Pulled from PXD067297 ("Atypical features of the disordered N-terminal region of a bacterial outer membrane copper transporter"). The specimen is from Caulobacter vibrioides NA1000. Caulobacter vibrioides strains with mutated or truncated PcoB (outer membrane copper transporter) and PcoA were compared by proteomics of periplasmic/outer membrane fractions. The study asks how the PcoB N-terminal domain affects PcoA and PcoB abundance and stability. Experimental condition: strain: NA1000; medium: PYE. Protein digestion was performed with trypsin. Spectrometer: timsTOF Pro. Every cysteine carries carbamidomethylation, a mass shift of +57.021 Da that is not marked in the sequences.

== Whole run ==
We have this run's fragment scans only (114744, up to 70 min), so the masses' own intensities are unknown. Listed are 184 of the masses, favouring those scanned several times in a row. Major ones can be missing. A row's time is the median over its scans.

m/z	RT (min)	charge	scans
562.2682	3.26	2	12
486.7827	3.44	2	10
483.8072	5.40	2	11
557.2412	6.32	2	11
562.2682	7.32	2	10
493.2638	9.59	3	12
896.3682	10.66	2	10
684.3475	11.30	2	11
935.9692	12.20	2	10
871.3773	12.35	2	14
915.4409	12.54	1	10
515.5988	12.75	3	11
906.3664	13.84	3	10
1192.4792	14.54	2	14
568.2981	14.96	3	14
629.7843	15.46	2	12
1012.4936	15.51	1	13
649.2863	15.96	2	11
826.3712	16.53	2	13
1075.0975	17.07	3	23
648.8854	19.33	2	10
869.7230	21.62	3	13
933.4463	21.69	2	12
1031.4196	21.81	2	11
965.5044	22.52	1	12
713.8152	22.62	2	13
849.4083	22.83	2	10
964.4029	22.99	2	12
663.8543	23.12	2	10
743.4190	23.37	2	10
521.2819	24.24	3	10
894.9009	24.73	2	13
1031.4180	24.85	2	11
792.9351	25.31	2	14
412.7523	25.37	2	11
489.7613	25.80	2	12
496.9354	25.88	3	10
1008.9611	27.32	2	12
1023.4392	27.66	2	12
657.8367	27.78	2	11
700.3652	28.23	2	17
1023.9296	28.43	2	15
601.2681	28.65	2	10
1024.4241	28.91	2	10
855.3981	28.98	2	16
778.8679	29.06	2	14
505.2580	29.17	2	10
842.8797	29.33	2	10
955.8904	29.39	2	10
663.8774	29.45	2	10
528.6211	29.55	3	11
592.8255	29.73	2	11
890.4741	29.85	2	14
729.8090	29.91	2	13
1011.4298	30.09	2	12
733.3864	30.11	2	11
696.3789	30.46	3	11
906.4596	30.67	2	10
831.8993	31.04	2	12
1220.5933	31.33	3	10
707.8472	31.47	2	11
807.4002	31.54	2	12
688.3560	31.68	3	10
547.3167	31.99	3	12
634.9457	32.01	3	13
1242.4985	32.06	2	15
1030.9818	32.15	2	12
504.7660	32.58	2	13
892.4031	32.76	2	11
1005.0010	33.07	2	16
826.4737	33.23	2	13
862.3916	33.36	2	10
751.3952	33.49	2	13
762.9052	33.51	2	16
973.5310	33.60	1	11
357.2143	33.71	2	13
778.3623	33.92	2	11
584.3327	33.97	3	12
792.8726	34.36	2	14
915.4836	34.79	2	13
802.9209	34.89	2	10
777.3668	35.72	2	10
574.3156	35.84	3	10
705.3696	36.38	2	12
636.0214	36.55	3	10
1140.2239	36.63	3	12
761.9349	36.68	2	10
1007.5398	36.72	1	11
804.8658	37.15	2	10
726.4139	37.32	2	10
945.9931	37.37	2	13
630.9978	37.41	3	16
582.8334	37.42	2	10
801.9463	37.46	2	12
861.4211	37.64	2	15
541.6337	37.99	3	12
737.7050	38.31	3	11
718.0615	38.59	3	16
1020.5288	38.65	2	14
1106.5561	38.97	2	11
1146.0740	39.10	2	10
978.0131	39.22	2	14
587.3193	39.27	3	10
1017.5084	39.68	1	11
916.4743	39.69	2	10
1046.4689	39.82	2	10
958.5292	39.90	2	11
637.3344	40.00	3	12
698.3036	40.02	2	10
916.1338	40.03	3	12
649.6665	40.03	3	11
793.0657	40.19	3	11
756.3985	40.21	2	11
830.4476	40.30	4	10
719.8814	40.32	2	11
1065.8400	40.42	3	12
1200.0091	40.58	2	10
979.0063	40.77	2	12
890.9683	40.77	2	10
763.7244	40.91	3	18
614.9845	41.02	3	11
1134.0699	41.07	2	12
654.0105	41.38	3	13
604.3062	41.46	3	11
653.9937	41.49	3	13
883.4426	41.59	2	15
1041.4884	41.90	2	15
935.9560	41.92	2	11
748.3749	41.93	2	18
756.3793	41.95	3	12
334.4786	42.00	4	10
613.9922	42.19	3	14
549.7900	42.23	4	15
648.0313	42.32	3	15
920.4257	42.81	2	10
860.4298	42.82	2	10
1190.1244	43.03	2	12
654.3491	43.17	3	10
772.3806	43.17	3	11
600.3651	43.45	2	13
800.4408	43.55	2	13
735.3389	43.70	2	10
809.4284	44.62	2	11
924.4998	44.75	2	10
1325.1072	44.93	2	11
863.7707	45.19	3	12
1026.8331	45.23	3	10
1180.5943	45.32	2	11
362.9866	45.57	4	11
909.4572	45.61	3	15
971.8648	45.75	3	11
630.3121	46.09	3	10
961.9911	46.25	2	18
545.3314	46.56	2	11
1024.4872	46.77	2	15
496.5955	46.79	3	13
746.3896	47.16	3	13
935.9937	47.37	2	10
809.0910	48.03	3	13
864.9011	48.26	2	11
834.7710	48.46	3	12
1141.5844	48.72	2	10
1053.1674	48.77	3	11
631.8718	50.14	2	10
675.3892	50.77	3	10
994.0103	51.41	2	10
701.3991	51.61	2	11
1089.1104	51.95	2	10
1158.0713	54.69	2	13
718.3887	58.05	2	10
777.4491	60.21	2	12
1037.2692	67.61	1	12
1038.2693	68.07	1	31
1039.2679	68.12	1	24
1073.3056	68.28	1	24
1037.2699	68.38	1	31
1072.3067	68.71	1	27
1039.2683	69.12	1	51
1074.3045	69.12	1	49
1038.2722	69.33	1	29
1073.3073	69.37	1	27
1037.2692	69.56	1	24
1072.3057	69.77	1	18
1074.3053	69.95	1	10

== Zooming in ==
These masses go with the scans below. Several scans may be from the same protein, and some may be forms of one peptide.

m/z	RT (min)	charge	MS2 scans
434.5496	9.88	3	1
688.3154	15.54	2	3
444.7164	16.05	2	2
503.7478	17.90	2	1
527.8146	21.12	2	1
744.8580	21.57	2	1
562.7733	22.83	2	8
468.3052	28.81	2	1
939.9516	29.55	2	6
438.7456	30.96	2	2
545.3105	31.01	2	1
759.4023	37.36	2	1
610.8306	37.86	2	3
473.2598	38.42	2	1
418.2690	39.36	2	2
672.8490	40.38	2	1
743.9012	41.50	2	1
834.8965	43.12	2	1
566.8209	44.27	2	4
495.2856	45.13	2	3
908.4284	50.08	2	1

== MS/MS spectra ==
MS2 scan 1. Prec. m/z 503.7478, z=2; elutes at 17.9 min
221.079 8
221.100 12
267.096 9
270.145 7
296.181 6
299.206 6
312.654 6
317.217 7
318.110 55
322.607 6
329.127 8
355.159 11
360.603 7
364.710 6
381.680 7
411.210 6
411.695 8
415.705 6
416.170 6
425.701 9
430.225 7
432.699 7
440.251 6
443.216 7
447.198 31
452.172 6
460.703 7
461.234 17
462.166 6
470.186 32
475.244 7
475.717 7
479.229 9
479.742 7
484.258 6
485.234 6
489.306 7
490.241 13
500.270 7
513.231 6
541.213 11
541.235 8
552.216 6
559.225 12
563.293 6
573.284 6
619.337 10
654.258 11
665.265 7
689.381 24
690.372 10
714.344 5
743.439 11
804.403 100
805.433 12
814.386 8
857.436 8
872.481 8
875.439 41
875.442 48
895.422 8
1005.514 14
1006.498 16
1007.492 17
Peptide call: MADAETAIGK (confidence 0.99)
Source protein: Inositol transport ATP-binding protein IatA (iatA, A0A0H3C4W6)
Identified fragments:
804.40,y8
318.11,b3
875.44,y9
689.38,y7
857.44,y9-H2O
317.22,y3
489.31,y5
299.21,y3-H2O

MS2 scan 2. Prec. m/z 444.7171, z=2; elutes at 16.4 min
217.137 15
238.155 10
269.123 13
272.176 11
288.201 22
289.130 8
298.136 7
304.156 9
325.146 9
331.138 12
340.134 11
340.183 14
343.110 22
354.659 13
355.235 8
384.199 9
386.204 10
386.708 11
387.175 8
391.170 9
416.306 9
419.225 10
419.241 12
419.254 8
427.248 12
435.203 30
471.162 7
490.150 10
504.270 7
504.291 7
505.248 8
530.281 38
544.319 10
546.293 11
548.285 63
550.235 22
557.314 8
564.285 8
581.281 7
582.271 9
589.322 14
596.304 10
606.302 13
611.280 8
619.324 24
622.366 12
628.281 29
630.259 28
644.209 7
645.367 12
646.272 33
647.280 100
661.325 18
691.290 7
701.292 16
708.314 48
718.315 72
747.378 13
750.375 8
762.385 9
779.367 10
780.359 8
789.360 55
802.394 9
Peptide call: VAAPDMER (confidence 0.99)
Source protein: Inositol transport ATP-binding protein IatA (iatA, A0A0H3C4W6)
Identified fragments:
647.28,y5
718.32,y6
789.36,y7
435.20,y3
630.26,y5-NH3
550.24,y4
701.29,y6-NH3
304.16,y2

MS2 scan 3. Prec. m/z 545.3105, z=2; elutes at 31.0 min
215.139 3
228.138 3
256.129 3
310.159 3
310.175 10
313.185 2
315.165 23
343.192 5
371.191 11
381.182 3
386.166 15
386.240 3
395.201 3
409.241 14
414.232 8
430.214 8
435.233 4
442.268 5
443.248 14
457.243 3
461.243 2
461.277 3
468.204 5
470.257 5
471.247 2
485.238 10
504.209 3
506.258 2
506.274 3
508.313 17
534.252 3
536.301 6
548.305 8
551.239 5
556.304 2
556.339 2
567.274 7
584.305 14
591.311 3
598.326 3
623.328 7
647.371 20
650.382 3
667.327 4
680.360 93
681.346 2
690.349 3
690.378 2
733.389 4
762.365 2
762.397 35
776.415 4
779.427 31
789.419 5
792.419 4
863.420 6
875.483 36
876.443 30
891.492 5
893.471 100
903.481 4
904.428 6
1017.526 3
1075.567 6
Peptide call: TLLDVSQVSK (confidence 0.99)
Source protein: Inositol transport ATP-binding protein IatA (iatA, A0A0H3C4W6)
Identified fragments:
875.48,y8
762.40,y7
647.37,y6
443.25,b4
548.31,y5
536.30,p-H2O(2+)
215.14,b2
461.28,y4
Likely also present: NLELDAPYR (2+), giving y3 435.23, b4 470.26, y4 506.27, y7 863.42

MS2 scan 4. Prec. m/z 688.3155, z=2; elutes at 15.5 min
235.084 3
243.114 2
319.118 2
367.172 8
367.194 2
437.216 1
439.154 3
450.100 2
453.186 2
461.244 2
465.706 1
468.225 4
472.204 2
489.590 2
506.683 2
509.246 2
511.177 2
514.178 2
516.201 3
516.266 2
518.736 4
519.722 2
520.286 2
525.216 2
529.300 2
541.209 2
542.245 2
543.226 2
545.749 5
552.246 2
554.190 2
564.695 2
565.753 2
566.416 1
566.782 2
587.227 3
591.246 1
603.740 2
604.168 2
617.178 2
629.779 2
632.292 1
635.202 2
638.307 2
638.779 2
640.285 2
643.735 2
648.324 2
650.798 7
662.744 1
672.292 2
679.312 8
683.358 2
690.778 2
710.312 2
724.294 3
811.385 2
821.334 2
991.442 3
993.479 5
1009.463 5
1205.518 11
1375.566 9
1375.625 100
Peptide call: VADADDHLATPGHG (confidence 0.99)
Source protein: Uncharacterized protein (CCNA_00887, A0A0H3C818)
Identified fragments:
1375.63,p
1205.52,y12
679.31,p-H2O(2+)
367.17,y4
650.80,b13(2+)
1009.46,b10
545.75,y11(2+)
468.23,y5
724.29,b7
991.44,b10-H2O
439.15,int. ADDH
587.23,b6
629.78,y13-H2O(2+)
638.78,y13(2+)
472.20,b5
437.22,int. DHLA

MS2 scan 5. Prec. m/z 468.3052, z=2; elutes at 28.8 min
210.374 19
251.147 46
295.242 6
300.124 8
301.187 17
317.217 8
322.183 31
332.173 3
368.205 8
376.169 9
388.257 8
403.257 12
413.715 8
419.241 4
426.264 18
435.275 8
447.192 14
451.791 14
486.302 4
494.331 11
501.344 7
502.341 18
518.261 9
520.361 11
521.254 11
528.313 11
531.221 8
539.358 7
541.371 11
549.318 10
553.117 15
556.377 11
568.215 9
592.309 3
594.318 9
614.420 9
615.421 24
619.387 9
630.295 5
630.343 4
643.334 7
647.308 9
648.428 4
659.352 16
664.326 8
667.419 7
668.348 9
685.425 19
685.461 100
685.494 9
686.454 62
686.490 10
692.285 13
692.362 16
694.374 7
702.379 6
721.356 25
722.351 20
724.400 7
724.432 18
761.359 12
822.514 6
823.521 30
Peptide call: LHAIIAGLK (confidence 0.99)
Source protein: Inositol transport ATP-binding protein IatA (iatA, A0A0H3C4W6)
Identified fragments:
685.46,y7
251.15,b2
322.18,b3
403.26,y8-NH3(2+)
614.42,y6
619.39,b6
435.28,b4
317.22,y3
388.26,y4
501.34,y5
822.51,y8

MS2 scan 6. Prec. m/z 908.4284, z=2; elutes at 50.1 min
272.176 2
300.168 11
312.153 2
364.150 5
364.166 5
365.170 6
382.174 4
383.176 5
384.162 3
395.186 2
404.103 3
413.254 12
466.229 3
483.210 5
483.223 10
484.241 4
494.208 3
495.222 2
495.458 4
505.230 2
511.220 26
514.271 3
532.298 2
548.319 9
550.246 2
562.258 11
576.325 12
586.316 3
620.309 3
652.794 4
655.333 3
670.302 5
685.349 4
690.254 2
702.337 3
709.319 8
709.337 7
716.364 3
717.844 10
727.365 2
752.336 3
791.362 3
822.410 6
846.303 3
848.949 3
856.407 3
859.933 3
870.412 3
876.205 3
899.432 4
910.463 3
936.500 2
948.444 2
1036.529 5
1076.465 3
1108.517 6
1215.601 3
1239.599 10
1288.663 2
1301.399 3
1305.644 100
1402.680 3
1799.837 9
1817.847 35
Peptide call: FSFEPGDTLLFGNESR (confidence 0.90)
Source protein: tRNA (cytidine(34)-2'-O)-methyltransferase (trmL, A0A0H3C4U6)
Identified fragments:
1305.64,y12
511.22,b4
562.26,y5
717.84,y13(2+)
483.22,a4
709.32,y6
709.34,y13-NH3(2+)
822.41,y7
364.17,b3-H2O
1036.53,y9
364.15,int. SFE
382.17,b3
484.24,int. PGDTL
899.43,p-H2O(2+)
505.23,y4

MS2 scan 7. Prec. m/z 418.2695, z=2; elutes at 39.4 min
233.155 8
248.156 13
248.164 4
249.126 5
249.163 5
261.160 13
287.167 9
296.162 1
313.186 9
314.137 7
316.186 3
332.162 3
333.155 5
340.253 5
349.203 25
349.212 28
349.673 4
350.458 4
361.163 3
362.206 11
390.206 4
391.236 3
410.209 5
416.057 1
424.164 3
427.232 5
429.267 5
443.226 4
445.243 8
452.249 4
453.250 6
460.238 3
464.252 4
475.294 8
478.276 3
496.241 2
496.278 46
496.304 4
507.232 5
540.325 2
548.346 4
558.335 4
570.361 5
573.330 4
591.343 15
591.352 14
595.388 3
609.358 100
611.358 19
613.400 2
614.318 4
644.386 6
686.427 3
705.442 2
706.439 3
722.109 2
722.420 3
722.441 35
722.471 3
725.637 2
Peptide call: LLLFTTK (confidence 0.99)
Source protein: tRNA (cytidine(34)-2'-O)-methyltransferase (trmL, A0A0H3C4U6)
Identified fragments:
609.36,y5
496.28,y4
722.44,y6
349.21,y3
591.35,y5-H2O
261.16,int. LF
362.21,int. LFT
475.29,int. LLFT
570.36,b5-H2O
340.25,b3
248.16,y2

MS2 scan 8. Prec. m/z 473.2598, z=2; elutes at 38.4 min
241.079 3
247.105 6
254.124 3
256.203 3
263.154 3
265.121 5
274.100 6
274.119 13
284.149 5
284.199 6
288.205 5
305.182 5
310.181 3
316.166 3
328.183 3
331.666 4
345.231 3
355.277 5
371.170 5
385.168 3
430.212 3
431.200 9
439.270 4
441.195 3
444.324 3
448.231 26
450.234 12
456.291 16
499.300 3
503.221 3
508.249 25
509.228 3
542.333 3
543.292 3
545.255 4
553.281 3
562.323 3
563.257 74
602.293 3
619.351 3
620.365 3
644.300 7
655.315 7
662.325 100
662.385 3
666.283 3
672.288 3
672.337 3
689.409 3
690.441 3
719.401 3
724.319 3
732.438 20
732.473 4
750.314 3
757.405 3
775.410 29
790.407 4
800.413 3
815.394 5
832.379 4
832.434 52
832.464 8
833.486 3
Peptide call: LGLVDWSR (confidence 0.99)
Source protein: Inositol transport ATP-binding protein IatA (iatA, A0A0H3C4W6)
Identified fragments:
662.33,y5
563.26,y4
832.43,y7
775.41,y6
448.23,y3
274.12,int. WS
431.20,y3-NH3
284.20,b3
331.67,y5(2+)
757.41,y6-H2O
256.20,a3

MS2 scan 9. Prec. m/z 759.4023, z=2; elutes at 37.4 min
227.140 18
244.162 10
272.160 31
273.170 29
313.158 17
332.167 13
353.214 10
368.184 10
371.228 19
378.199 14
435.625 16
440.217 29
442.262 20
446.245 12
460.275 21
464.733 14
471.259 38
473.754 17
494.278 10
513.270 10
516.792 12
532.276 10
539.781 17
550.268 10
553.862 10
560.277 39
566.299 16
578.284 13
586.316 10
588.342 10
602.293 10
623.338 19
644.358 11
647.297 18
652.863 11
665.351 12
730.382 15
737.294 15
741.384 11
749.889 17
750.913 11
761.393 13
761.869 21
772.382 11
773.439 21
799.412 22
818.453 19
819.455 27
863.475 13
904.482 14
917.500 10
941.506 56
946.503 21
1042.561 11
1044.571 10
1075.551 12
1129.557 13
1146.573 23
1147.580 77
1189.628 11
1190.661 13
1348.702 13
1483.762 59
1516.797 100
Peptide call: GLTVAEQQMVEIAK at M+1 (confidence 0.99)
Source protein: Inositol transport ATP-binding protein IatA (iatA, A0A0H3C4W6)
Identified fragments:
1516.80,p
1147.58,y10 M+1
272.16,b3
819.46,y7 M+1
1146.57,y10
460.28,y4
946.50,y8
442.26,b5
623.34,y11(2+)
818.45,y7
371.23,b4
473.75,y8(2+)
749.89,p-H2O(2+)
730.38,y13(2+)
1129.56,y10-NH3
1075.55,y9
665.35,y12-NH3(2+)
244.16,a3
353.21,b4-H2O

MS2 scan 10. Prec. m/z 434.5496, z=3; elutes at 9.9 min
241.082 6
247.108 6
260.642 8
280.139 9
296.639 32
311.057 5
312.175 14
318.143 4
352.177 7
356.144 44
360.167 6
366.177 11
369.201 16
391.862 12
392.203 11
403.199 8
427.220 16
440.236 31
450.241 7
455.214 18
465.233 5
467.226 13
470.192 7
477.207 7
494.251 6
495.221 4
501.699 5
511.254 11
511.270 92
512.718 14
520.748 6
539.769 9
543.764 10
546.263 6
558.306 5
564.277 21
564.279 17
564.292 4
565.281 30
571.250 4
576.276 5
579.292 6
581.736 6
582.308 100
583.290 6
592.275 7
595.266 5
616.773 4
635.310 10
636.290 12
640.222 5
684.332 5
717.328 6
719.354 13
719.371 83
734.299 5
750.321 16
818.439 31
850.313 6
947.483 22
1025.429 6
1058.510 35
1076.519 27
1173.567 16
Peptide call: GAPEEVHAAAHGR (confidence 0.99)
Source protein: tRNA (cytidine(34)-2'-O)-methyltransferase (trmL, A0A0H3C4U6)
Identified fragments:
582.31,y6
511.27,y5
719.37,y7
356.14,int. PEE
1058.51,y10-H2O
818.44,y8
440.24,y4
565.28,y6-NH3
1076.52,y10
947.48,y9
455.21,int. PEEV
1173.57,y11
369.20,y3
467.23,b10(2+)
391.86,y11(3+)
366.18,int. EVH
280.14,int. HAA
352.18,y3-NH3
592.28,int. PEEVH
494.25,y5-NH3
465.23,y9-H2O(2+)
495.22,int. EEVH

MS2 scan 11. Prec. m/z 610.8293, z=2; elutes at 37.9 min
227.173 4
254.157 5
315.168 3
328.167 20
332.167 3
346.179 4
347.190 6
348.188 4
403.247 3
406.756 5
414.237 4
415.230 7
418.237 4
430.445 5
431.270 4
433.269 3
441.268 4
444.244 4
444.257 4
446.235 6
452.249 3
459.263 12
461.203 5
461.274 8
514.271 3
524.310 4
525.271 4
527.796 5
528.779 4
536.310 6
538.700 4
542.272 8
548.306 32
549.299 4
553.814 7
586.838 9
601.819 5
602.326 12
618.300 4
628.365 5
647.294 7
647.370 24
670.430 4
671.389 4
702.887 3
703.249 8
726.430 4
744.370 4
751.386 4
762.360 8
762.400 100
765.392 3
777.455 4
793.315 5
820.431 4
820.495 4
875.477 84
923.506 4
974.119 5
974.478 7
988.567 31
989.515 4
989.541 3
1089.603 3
Relative to scan 3, the neutral mass is about 131.04 Da heavier. The peaks in common include scan 3's y4, y5, y6, y7 and y8. Moved by the same mass: scan 3's b2 to 346.18 (b3 here).
Peptide call: MTLLDVSQVSK (confidence 0.99)
Source protein: Inositol transport ATP-binding protein IatA (iatA, A0A0H3C4W6)
Identified fragments:
762.40,y7
875.48,y8
548.31,y5
988.57,y9
647.37,y6
328.17,b3-H2O
602.33,p-NH3(2+)
459.26,b4
461.27,y4
536.31,y10-H2O(2+)
601.82,p-H2O(2+)
227.17,int. LL
346.18,b3
431.27,a4
444.24,y4-NH3
441.27,int. LLDV
414.24,int. VSQV
315.17,int. VSQ
1089.60,y10

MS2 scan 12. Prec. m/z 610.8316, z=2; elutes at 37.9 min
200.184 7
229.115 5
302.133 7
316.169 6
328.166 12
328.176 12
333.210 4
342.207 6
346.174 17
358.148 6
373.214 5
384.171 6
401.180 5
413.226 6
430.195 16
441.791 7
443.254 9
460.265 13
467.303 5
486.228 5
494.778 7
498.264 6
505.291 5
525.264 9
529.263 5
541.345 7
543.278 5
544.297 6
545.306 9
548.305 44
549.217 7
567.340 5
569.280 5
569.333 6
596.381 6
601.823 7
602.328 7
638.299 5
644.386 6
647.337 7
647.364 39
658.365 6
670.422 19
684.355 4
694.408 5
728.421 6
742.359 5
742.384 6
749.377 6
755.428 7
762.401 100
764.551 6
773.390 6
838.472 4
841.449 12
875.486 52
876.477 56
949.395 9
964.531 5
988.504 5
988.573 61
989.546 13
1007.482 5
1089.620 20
The same precursor as scan 11 and at about the same time. Shared peaks include that scan's b3, y5, y6, y7, y8, y9 and y10.
Peptide call: MTLLDVSQVSK (confidence 0.99)
Source protein: Inositol transport ATP-binding protein IatA (iatA, A0A0H3C4W6)
Identified fragments:
762.40,y7
988.57,y9
875.49,y8
548.31,y5
647.36,y6
1089.62,y10
346.17,b3
328.17,b3-H2O
545.31,y10(2+)
443.25,y4-H2O
494.78,y9(2+)
602.33,p-NH3(2+)
302.13,int. DVS
601.82,p-H2O(2+)
742.38,b7-H2O
229.12,int. LD
333.21,y3

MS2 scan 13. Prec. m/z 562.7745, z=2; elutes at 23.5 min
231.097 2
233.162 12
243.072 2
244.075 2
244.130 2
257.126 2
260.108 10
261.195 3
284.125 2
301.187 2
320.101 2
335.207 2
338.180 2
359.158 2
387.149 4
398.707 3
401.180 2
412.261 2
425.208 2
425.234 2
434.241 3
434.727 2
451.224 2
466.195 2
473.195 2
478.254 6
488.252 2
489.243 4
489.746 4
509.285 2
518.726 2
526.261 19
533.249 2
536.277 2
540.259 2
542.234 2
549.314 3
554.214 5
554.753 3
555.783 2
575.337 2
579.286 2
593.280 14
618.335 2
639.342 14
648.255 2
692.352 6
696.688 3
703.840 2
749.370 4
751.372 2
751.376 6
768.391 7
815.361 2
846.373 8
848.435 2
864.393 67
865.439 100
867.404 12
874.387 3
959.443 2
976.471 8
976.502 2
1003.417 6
Peptide call: MQPEITSYR (confidence 0.99)
Source protein: Zn-dependent hydrolase, glyoxalase II family (CCNA_00483, A0A0H3C6Y7)
Identified fragments:
865.44,y7
526.26,y4
639.34,y5
260.11,b2
976.47,y8-NH3
768.39,y6
425.21,y3
488.25,y8-H2O(2+)
338.18,y2
751.37,y6-NH3

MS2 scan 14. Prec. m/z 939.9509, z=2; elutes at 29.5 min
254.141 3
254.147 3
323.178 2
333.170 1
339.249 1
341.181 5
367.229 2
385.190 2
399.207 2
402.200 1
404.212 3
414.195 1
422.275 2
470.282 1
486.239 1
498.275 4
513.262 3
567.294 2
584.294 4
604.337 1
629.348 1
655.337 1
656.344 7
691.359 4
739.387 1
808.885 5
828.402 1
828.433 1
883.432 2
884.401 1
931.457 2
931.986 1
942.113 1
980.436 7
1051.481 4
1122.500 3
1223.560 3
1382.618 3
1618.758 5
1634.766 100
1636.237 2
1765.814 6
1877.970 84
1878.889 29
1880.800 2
Peptide call: IMPGVSATAACESTVADAK (confidence 0.99)
Source protein: Zn-dependent hydrolase, glyoxalase II family (CCNA_00483, A0A0H3C6Y7)
Identified fragments:
1634.77,y17
1878.89,p
656.34,b7
980.44,y9
1765.81,y18
808.89,y17-H2O(2+)
341.18,int. PGVS
1051.48,y10
498.28,b5
691.36,y7
1223.56,y12
404.21,y4
1122.50,y11
567.29,b6-H2O
399.21,b4
385.19,int. MPGV
604.34,y6
828.43,b9
333.17,y3
470.28,a5
739.39,b8-H2O

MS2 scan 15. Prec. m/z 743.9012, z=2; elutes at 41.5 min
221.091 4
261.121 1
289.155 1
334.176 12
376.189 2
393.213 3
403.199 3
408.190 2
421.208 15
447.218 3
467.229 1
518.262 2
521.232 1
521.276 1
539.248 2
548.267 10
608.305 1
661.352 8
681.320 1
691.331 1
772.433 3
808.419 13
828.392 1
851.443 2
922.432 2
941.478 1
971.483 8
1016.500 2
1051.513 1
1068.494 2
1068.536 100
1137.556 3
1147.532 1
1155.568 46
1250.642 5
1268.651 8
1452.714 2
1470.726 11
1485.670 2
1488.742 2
Peptide call: LIIMDEPTAALSGR (confidence 0.60)
Source protein: Inositol transport ATP-binding protein IatA (iatA, A0A0H3C4W6), if the peptide is right
Identified fragments:
772.43,y8
1016.50,y10
1147.53,y11
Likely also present: GYLSPYFITNADK (2+), giving b2 221.09, b3 334.18, b4 421.21, y4 447.22, b5 518.26, y5 548.27, y6 661.35, b6 681.32, y7 808.42, b7 828.39, b8 941.48, y8 971.48, y9 1068.54, y10 1155.57, y11 1268.65

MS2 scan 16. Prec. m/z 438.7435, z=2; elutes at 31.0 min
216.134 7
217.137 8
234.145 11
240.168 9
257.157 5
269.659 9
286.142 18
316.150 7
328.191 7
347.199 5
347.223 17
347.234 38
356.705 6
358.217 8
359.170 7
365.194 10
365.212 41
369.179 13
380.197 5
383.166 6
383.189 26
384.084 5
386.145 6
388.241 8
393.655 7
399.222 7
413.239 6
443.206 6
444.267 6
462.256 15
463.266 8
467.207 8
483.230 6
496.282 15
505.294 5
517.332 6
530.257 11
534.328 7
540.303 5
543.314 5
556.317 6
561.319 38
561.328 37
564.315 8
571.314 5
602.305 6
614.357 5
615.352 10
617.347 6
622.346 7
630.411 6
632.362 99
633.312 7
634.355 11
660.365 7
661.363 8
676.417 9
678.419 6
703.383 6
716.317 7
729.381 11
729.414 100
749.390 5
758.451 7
Peptide call: FPAVDLSK (confidence 0.99)
Source protein: Zn-dependent hydrolase, glyoxalase II family (CCNA_00483, A0A0H3C6Y7)
Identified fragments:
729.41,y7
632.36,y6
365.21,y7(2+)
561.33,y5
286.14,int. AVD
462.26,y4
530.26,b5
234.15,y2
217.14,a2
216.13,y2-H2O
316.15,int. DLS
399.22,int. AVDL
614.36,y6-H2O
543.31,y5-H2O

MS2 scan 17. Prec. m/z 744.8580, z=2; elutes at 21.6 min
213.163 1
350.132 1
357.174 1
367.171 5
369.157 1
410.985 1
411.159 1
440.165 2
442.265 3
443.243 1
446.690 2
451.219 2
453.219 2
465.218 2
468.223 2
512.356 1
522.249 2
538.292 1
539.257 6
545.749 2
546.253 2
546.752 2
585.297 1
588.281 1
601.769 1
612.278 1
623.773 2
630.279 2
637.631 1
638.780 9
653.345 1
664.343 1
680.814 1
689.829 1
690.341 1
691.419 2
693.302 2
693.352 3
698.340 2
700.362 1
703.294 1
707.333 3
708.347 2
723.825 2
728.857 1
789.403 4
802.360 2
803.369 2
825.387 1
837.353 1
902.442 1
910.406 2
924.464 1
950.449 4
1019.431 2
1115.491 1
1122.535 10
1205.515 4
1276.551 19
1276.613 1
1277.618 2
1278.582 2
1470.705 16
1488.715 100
Compared with scan 4, the neutral mass is about 113.08 Da heavier. Shared peaks include scan 4's y4, y5, y11(2+), y12 and y13(2+). Shifted by that mass, divided by the ion's charge: scan 4's b5 to 585.30 (b6 here), b10 to 1122.54 (b11 here), b13(2+) to 707.33 (b14(2+) here).
Peptide call: LVADADDHLATPGHG (confidence 0.99)
Source protein: Uncharacterized protein (CCNA_00887, A0A0H3C818)
Identified fragments:
1276.55,y13
1122.54,b11
638.78,y13(2+)
539.26,y6
367.17,y4
950.45,b9
789.40,y8
1205.52,y12
707.33,b14(2+)
546.75,y11(2+) M+2
1277.62,b13 M+1
698.34,b14-H2O(2+)
545.75,y11(2+)
546.25,y11(2+) M+1
468.22,y5
357.17,int. VADA
213.16,b2
1276.61,b13
585.30,b6

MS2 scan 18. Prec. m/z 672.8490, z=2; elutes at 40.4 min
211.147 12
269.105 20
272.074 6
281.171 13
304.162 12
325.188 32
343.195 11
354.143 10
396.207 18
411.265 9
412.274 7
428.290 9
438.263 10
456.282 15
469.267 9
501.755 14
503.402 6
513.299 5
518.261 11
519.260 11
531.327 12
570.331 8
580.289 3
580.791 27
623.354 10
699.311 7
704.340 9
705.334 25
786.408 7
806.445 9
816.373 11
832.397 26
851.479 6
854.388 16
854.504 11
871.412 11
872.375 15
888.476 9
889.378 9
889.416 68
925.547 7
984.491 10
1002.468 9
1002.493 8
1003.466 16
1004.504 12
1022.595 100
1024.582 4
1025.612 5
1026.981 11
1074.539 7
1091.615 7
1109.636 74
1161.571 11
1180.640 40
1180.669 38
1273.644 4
Peptide call: ALSALGQWVDER (confidence 0.99)
Source protein: Inositol transport ATP-binding protein IatA (iatA, A0A0H3C4W6)
Identified fragments:
889.42,y7
325.19,b4-H2O
580.79,y10(2+)
832.40,y6
872.38,y7-NH3
456.28,b5
501.76,y8(2+)
304.16,y2
871.41,y7-H2O
343.20,b4
518.26,y4
984.49,y8-H2O
438.26,b5-H2O
623.35,b7-H2O
704.34,y5
428.29,a5
1002.49,y8
513.30,b6
1273.64,y11

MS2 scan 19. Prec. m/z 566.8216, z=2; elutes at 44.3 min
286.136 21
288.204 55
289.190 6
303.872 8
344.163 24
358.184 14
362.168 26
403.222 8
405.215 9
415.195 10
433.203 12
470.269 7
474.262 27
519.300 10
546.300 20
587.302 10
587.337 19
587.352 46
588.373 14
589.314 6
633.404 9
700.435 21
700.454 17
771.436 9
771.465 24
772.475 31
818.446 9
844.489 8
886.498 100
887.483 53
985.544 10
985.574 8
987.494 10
Peptide call: FVDAIIADIR (confidence 0.99)
Source protein: Zn-dependent hydrolase, glyoxalase II family (CCNA_00483, A0A0H3C6Y7)
Identified fragments:
886.50,y8
288.20,y2
587.35,y5
474.26,y4
362.17,b3
344.16,b3-H2O
771.47,y7
700.44,y6
546.30,b5
433.20,b4
415.20,b4-H2O
405.22,a4
403.22,y3
985.57,y9

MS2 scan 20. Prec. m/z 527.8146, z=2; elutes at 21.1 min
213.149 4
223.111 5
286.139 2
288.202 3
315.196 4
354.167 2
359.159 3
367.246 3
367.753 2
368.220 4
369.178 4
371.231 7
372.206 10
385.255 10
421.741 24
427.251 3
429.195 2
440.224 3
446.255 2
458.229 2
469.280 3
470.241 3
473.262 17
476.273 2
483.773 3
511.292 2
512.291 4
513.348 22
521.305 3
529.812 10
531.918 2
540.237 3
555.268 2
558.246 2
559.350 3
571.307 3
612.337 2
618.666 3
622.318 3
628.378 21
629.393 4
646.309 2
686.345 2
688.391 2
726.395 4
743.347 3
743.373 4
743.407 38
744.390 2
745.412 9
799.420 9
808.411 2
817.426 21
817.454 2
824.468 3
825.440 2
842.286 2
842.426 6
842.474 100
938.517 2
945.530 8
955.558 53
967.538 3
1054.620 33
Peptide call: VLVDDKPLR (confidence 0.99)
Source protein: Inositol transport ATP-binding protein IatA (iatA, A0A0H3C4W6)
Identified fragments:
842.47,y7
955.56,y8
743.41,y6
1054.62,p
421.74,y7(2+)
513.35,y4
628.38,y5
385.26,y3
372.21,y6(2+)
427.25,b4
359.16,int. DDK
367.25,y3-H2O
824.47,y7-H2O
469.28,y8-H2O(2+)
288.20,y2
825.44,y7-NH3
938.52,y8-NH3

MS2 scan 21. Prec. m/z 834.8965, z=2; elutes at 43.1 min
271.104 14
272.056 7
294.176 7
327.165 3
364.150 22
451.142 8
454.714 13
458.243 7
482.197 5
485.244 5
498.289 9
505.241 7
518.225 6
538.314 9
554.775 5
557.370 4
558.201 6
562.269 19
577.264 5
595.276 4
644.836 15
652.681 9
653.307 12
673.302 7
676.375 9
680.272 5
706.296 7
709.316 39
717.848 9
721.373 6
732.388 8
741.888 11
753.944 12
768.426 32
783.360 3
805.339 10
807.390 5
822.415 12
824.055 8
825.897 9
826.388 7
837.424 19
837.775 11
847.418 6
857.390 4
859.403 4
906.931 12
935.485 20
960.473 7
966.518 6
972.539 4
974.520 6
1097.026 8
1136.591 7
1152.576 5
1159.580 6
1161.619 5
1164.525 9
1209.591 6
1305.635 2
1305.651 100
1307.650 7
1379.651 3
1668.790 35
Relative to scan 6, this peptide measures about 147.06 Da lighter. Recurring here: that scan's y4, y6, y7, y12 and y13(2+). Moved by the same mass: that scan's b4 to 364.15 (b3 here).
Peptide call: SFEPGDTLLFGNESR (confidence 0.99)
Source protein: tRNA (cytidine(34)-2'-O)-methyltransferase (trmL, A0A0H3C4U6)
Identified fragments:
1305.65,y12
709.32,y6
1668.79,p
364.15,b3
935.49,y8
822.42,y7
717.85,y13(2+)
825.90,p-H2O(2+)
826.39,p-NH3(2+)
505.24,y4
960.47,b9
518.23,b5

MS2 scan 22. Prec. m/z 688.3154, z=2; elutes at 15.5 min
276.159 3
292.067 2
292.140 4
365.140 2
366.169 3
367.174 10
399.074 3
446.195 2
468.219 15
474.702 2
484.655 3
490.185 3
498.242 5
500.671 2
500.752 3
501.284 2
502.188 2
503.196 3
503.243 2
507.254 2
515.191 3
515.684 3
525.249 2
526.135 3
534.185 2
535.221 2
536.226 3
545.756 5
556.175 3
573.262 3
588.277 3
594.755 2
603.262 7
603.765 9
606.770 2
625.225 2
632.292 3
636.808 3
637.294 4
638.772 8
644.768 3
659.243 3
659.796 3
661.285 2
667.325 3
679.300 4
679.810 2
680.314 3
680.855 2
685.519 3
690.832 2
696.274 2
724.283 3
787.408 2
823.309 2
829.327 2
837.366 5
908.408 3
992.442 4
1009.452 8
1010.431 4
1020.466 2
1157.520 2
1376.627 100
The same precursor as scan 4 and at about the same time. The peaks in common include scan 4's b7, b10, y4, y5, y11(2+) and y13(2+).
Peptide call: VADADDHLATPGHG (confidence 0.99)
Source protein: Uncharacterized protein (CCNA_00887, A0A0H3C818)
Identified fragments:
468.22,y5
367.17,y4
603.77,y12(2+) M+1
638.77,y13(2+)
1009.45,b10
603.26,y12(2+)
545.76,y11(2+)
837.37,b8
679.30,p-H2O(2+)
292.14,int. PGH
908.41,b9
680.31,p-NH3(2+) M+1
724.28,b7
573.26,b12-H2O(2+)
679.81,p-NH3(2+)

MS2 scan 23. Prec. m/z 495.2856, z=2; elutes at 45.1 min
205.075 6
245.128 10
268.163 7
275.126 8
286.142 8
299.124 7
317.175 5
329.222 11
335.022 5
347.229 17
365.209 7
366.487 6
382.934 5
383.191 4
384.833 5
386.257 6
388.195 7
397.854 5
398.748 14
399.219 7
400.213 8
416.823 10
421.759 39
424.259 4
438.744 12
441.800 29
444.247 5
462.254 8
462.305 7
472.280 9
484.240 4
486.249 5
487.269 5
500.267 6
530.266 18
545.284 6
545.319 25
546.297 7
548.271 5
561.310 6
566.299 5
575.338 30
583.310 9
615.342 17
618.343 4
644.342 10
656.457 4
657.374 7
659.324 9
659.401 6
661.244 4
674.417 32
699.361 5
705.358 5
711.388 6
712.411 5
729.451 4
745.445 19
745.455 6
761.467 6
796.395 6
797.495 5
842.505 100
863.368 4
Relative to scan 16, the neutral mass is about 113.08 Da heavier. Recurring here: scan 16's b5. Shifted by that mass: that scan's y2 to 347.23 (y3 here), y4 to 575.34 (y5 here), y5 to 674.42 (y6 here), y6 to 745.45 (y7 here), y7 to 842.51 (y8 here).
Peptide call: FPAVDLSKL (confidence 0.99)
Source protein: Zn-dependent hydrolase, glyoxalase II family (CCNA_00483, A0A0H3C6Y7)
Identified fragments:
842.51,y8
421.76,y8(2+)
674.42,y6
575.34,y5
745.45,y7
530.27,b5
347.23,y3
329.22,y3-H2O
245.13,b2
583.31,int. PAVDLS
286.14,int. AVD
657.37,y6-NH3
444.25,int. DLSK
383.19,int. PAVD

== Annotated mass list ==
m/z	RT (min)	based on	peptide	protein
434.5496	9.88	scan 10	GAPEEVHAAAHGR	trmL
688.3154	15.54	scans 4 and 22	VADADDHLATPGHG	Uncharacterized protein (A0A0H3C818)
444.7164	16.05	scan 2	VAAPDMER	iatA
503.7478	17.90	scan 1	MADAETAIGK	iatA
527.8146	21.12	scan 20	VLVDDKPLR	iatA
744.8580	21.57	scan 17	LVADADDHLATPGHG	Uncharacterized protein (A0A0H3C818)
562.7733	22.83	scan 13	MQPEITSYR	Zn-dependent hydrolase, glyoxalase II family (A0A0H3C6Y7)
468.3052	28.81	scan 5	LHAIIAGLK	iatA
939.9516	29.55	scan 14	IMPGVSATAACESTVADAK	Zn-dependent hydrolase, glyoxalase II family (A0A0H3C6Y7)
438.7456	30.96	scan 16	FPAVDLSK	Zn-dependent hydrolase, glyoxalase II family (A0A0H3C6Y7)
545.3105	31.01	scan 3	TLLDVSQVSK	iatA
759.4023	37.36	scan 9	GLTVAEQQMVEIAK at M+1	iatA
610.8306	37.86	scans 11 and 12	MTLLDVSQVSK	iatA
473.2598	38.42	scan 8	LGLVDWSR	iatA
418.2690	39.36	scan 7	LLLFTTK	trmL
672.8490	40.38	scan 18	ALSALGQWVDER	iatA
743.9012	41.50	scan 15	LIIMDEPTAALSGR (uncertain)	iatA, if the peptide is right
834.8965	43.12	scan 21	SFEPGDTLLFGNESR	trmL
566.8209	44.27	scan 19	FVDAIIADIR	Zn-dependent hydrolase, glyoxalase II family (A0A0H3C6Y7)
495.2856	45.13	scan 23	FPAVDLSKL	Zn-dependent hydrolase, glyoxalase II family (A0A0H3C6Y7)
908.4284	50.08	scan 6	FSFEPGDTLLFGNESR	trmL

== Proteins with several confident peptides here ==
- Scans 1, 2, 3, 5, 8, 9, 11, 12, 18 and 20: 9 peptides of Inositol transport ATP-binding protein IatA (iatA, A0A0H3C4W6). These scans cover residues 1-11, 109-116, 140-153, 179-187, 316-324, 365-376, 393-402 and 505-512 of its 515 residues. Scan 15 may belong here too.
- Scans 4, 17 and 22: 2 peptides of Uncharacterized protein (CCNA_00887, A0A0H3C818). These scans cover residues 140-154 of its 154 residues.
- Scans 6, 7, 10 and 21: 4 peptides of tRNA (cytidine(34)-2'-O)-methyltransferase (trmL, A0A0H3C4U6). These scans cover residues 76-82 and 90-118 of its 154 residues.
- Scans 13, 14, 16, 19 and 23: 5 peptides of Zn-dependent hydrolase, glyoxalase II family (CCNA_00483, A0A0H3C6Y7). These scans cover residues 2-10, 49-58, 200-218 and 273-281 of its 281 residues.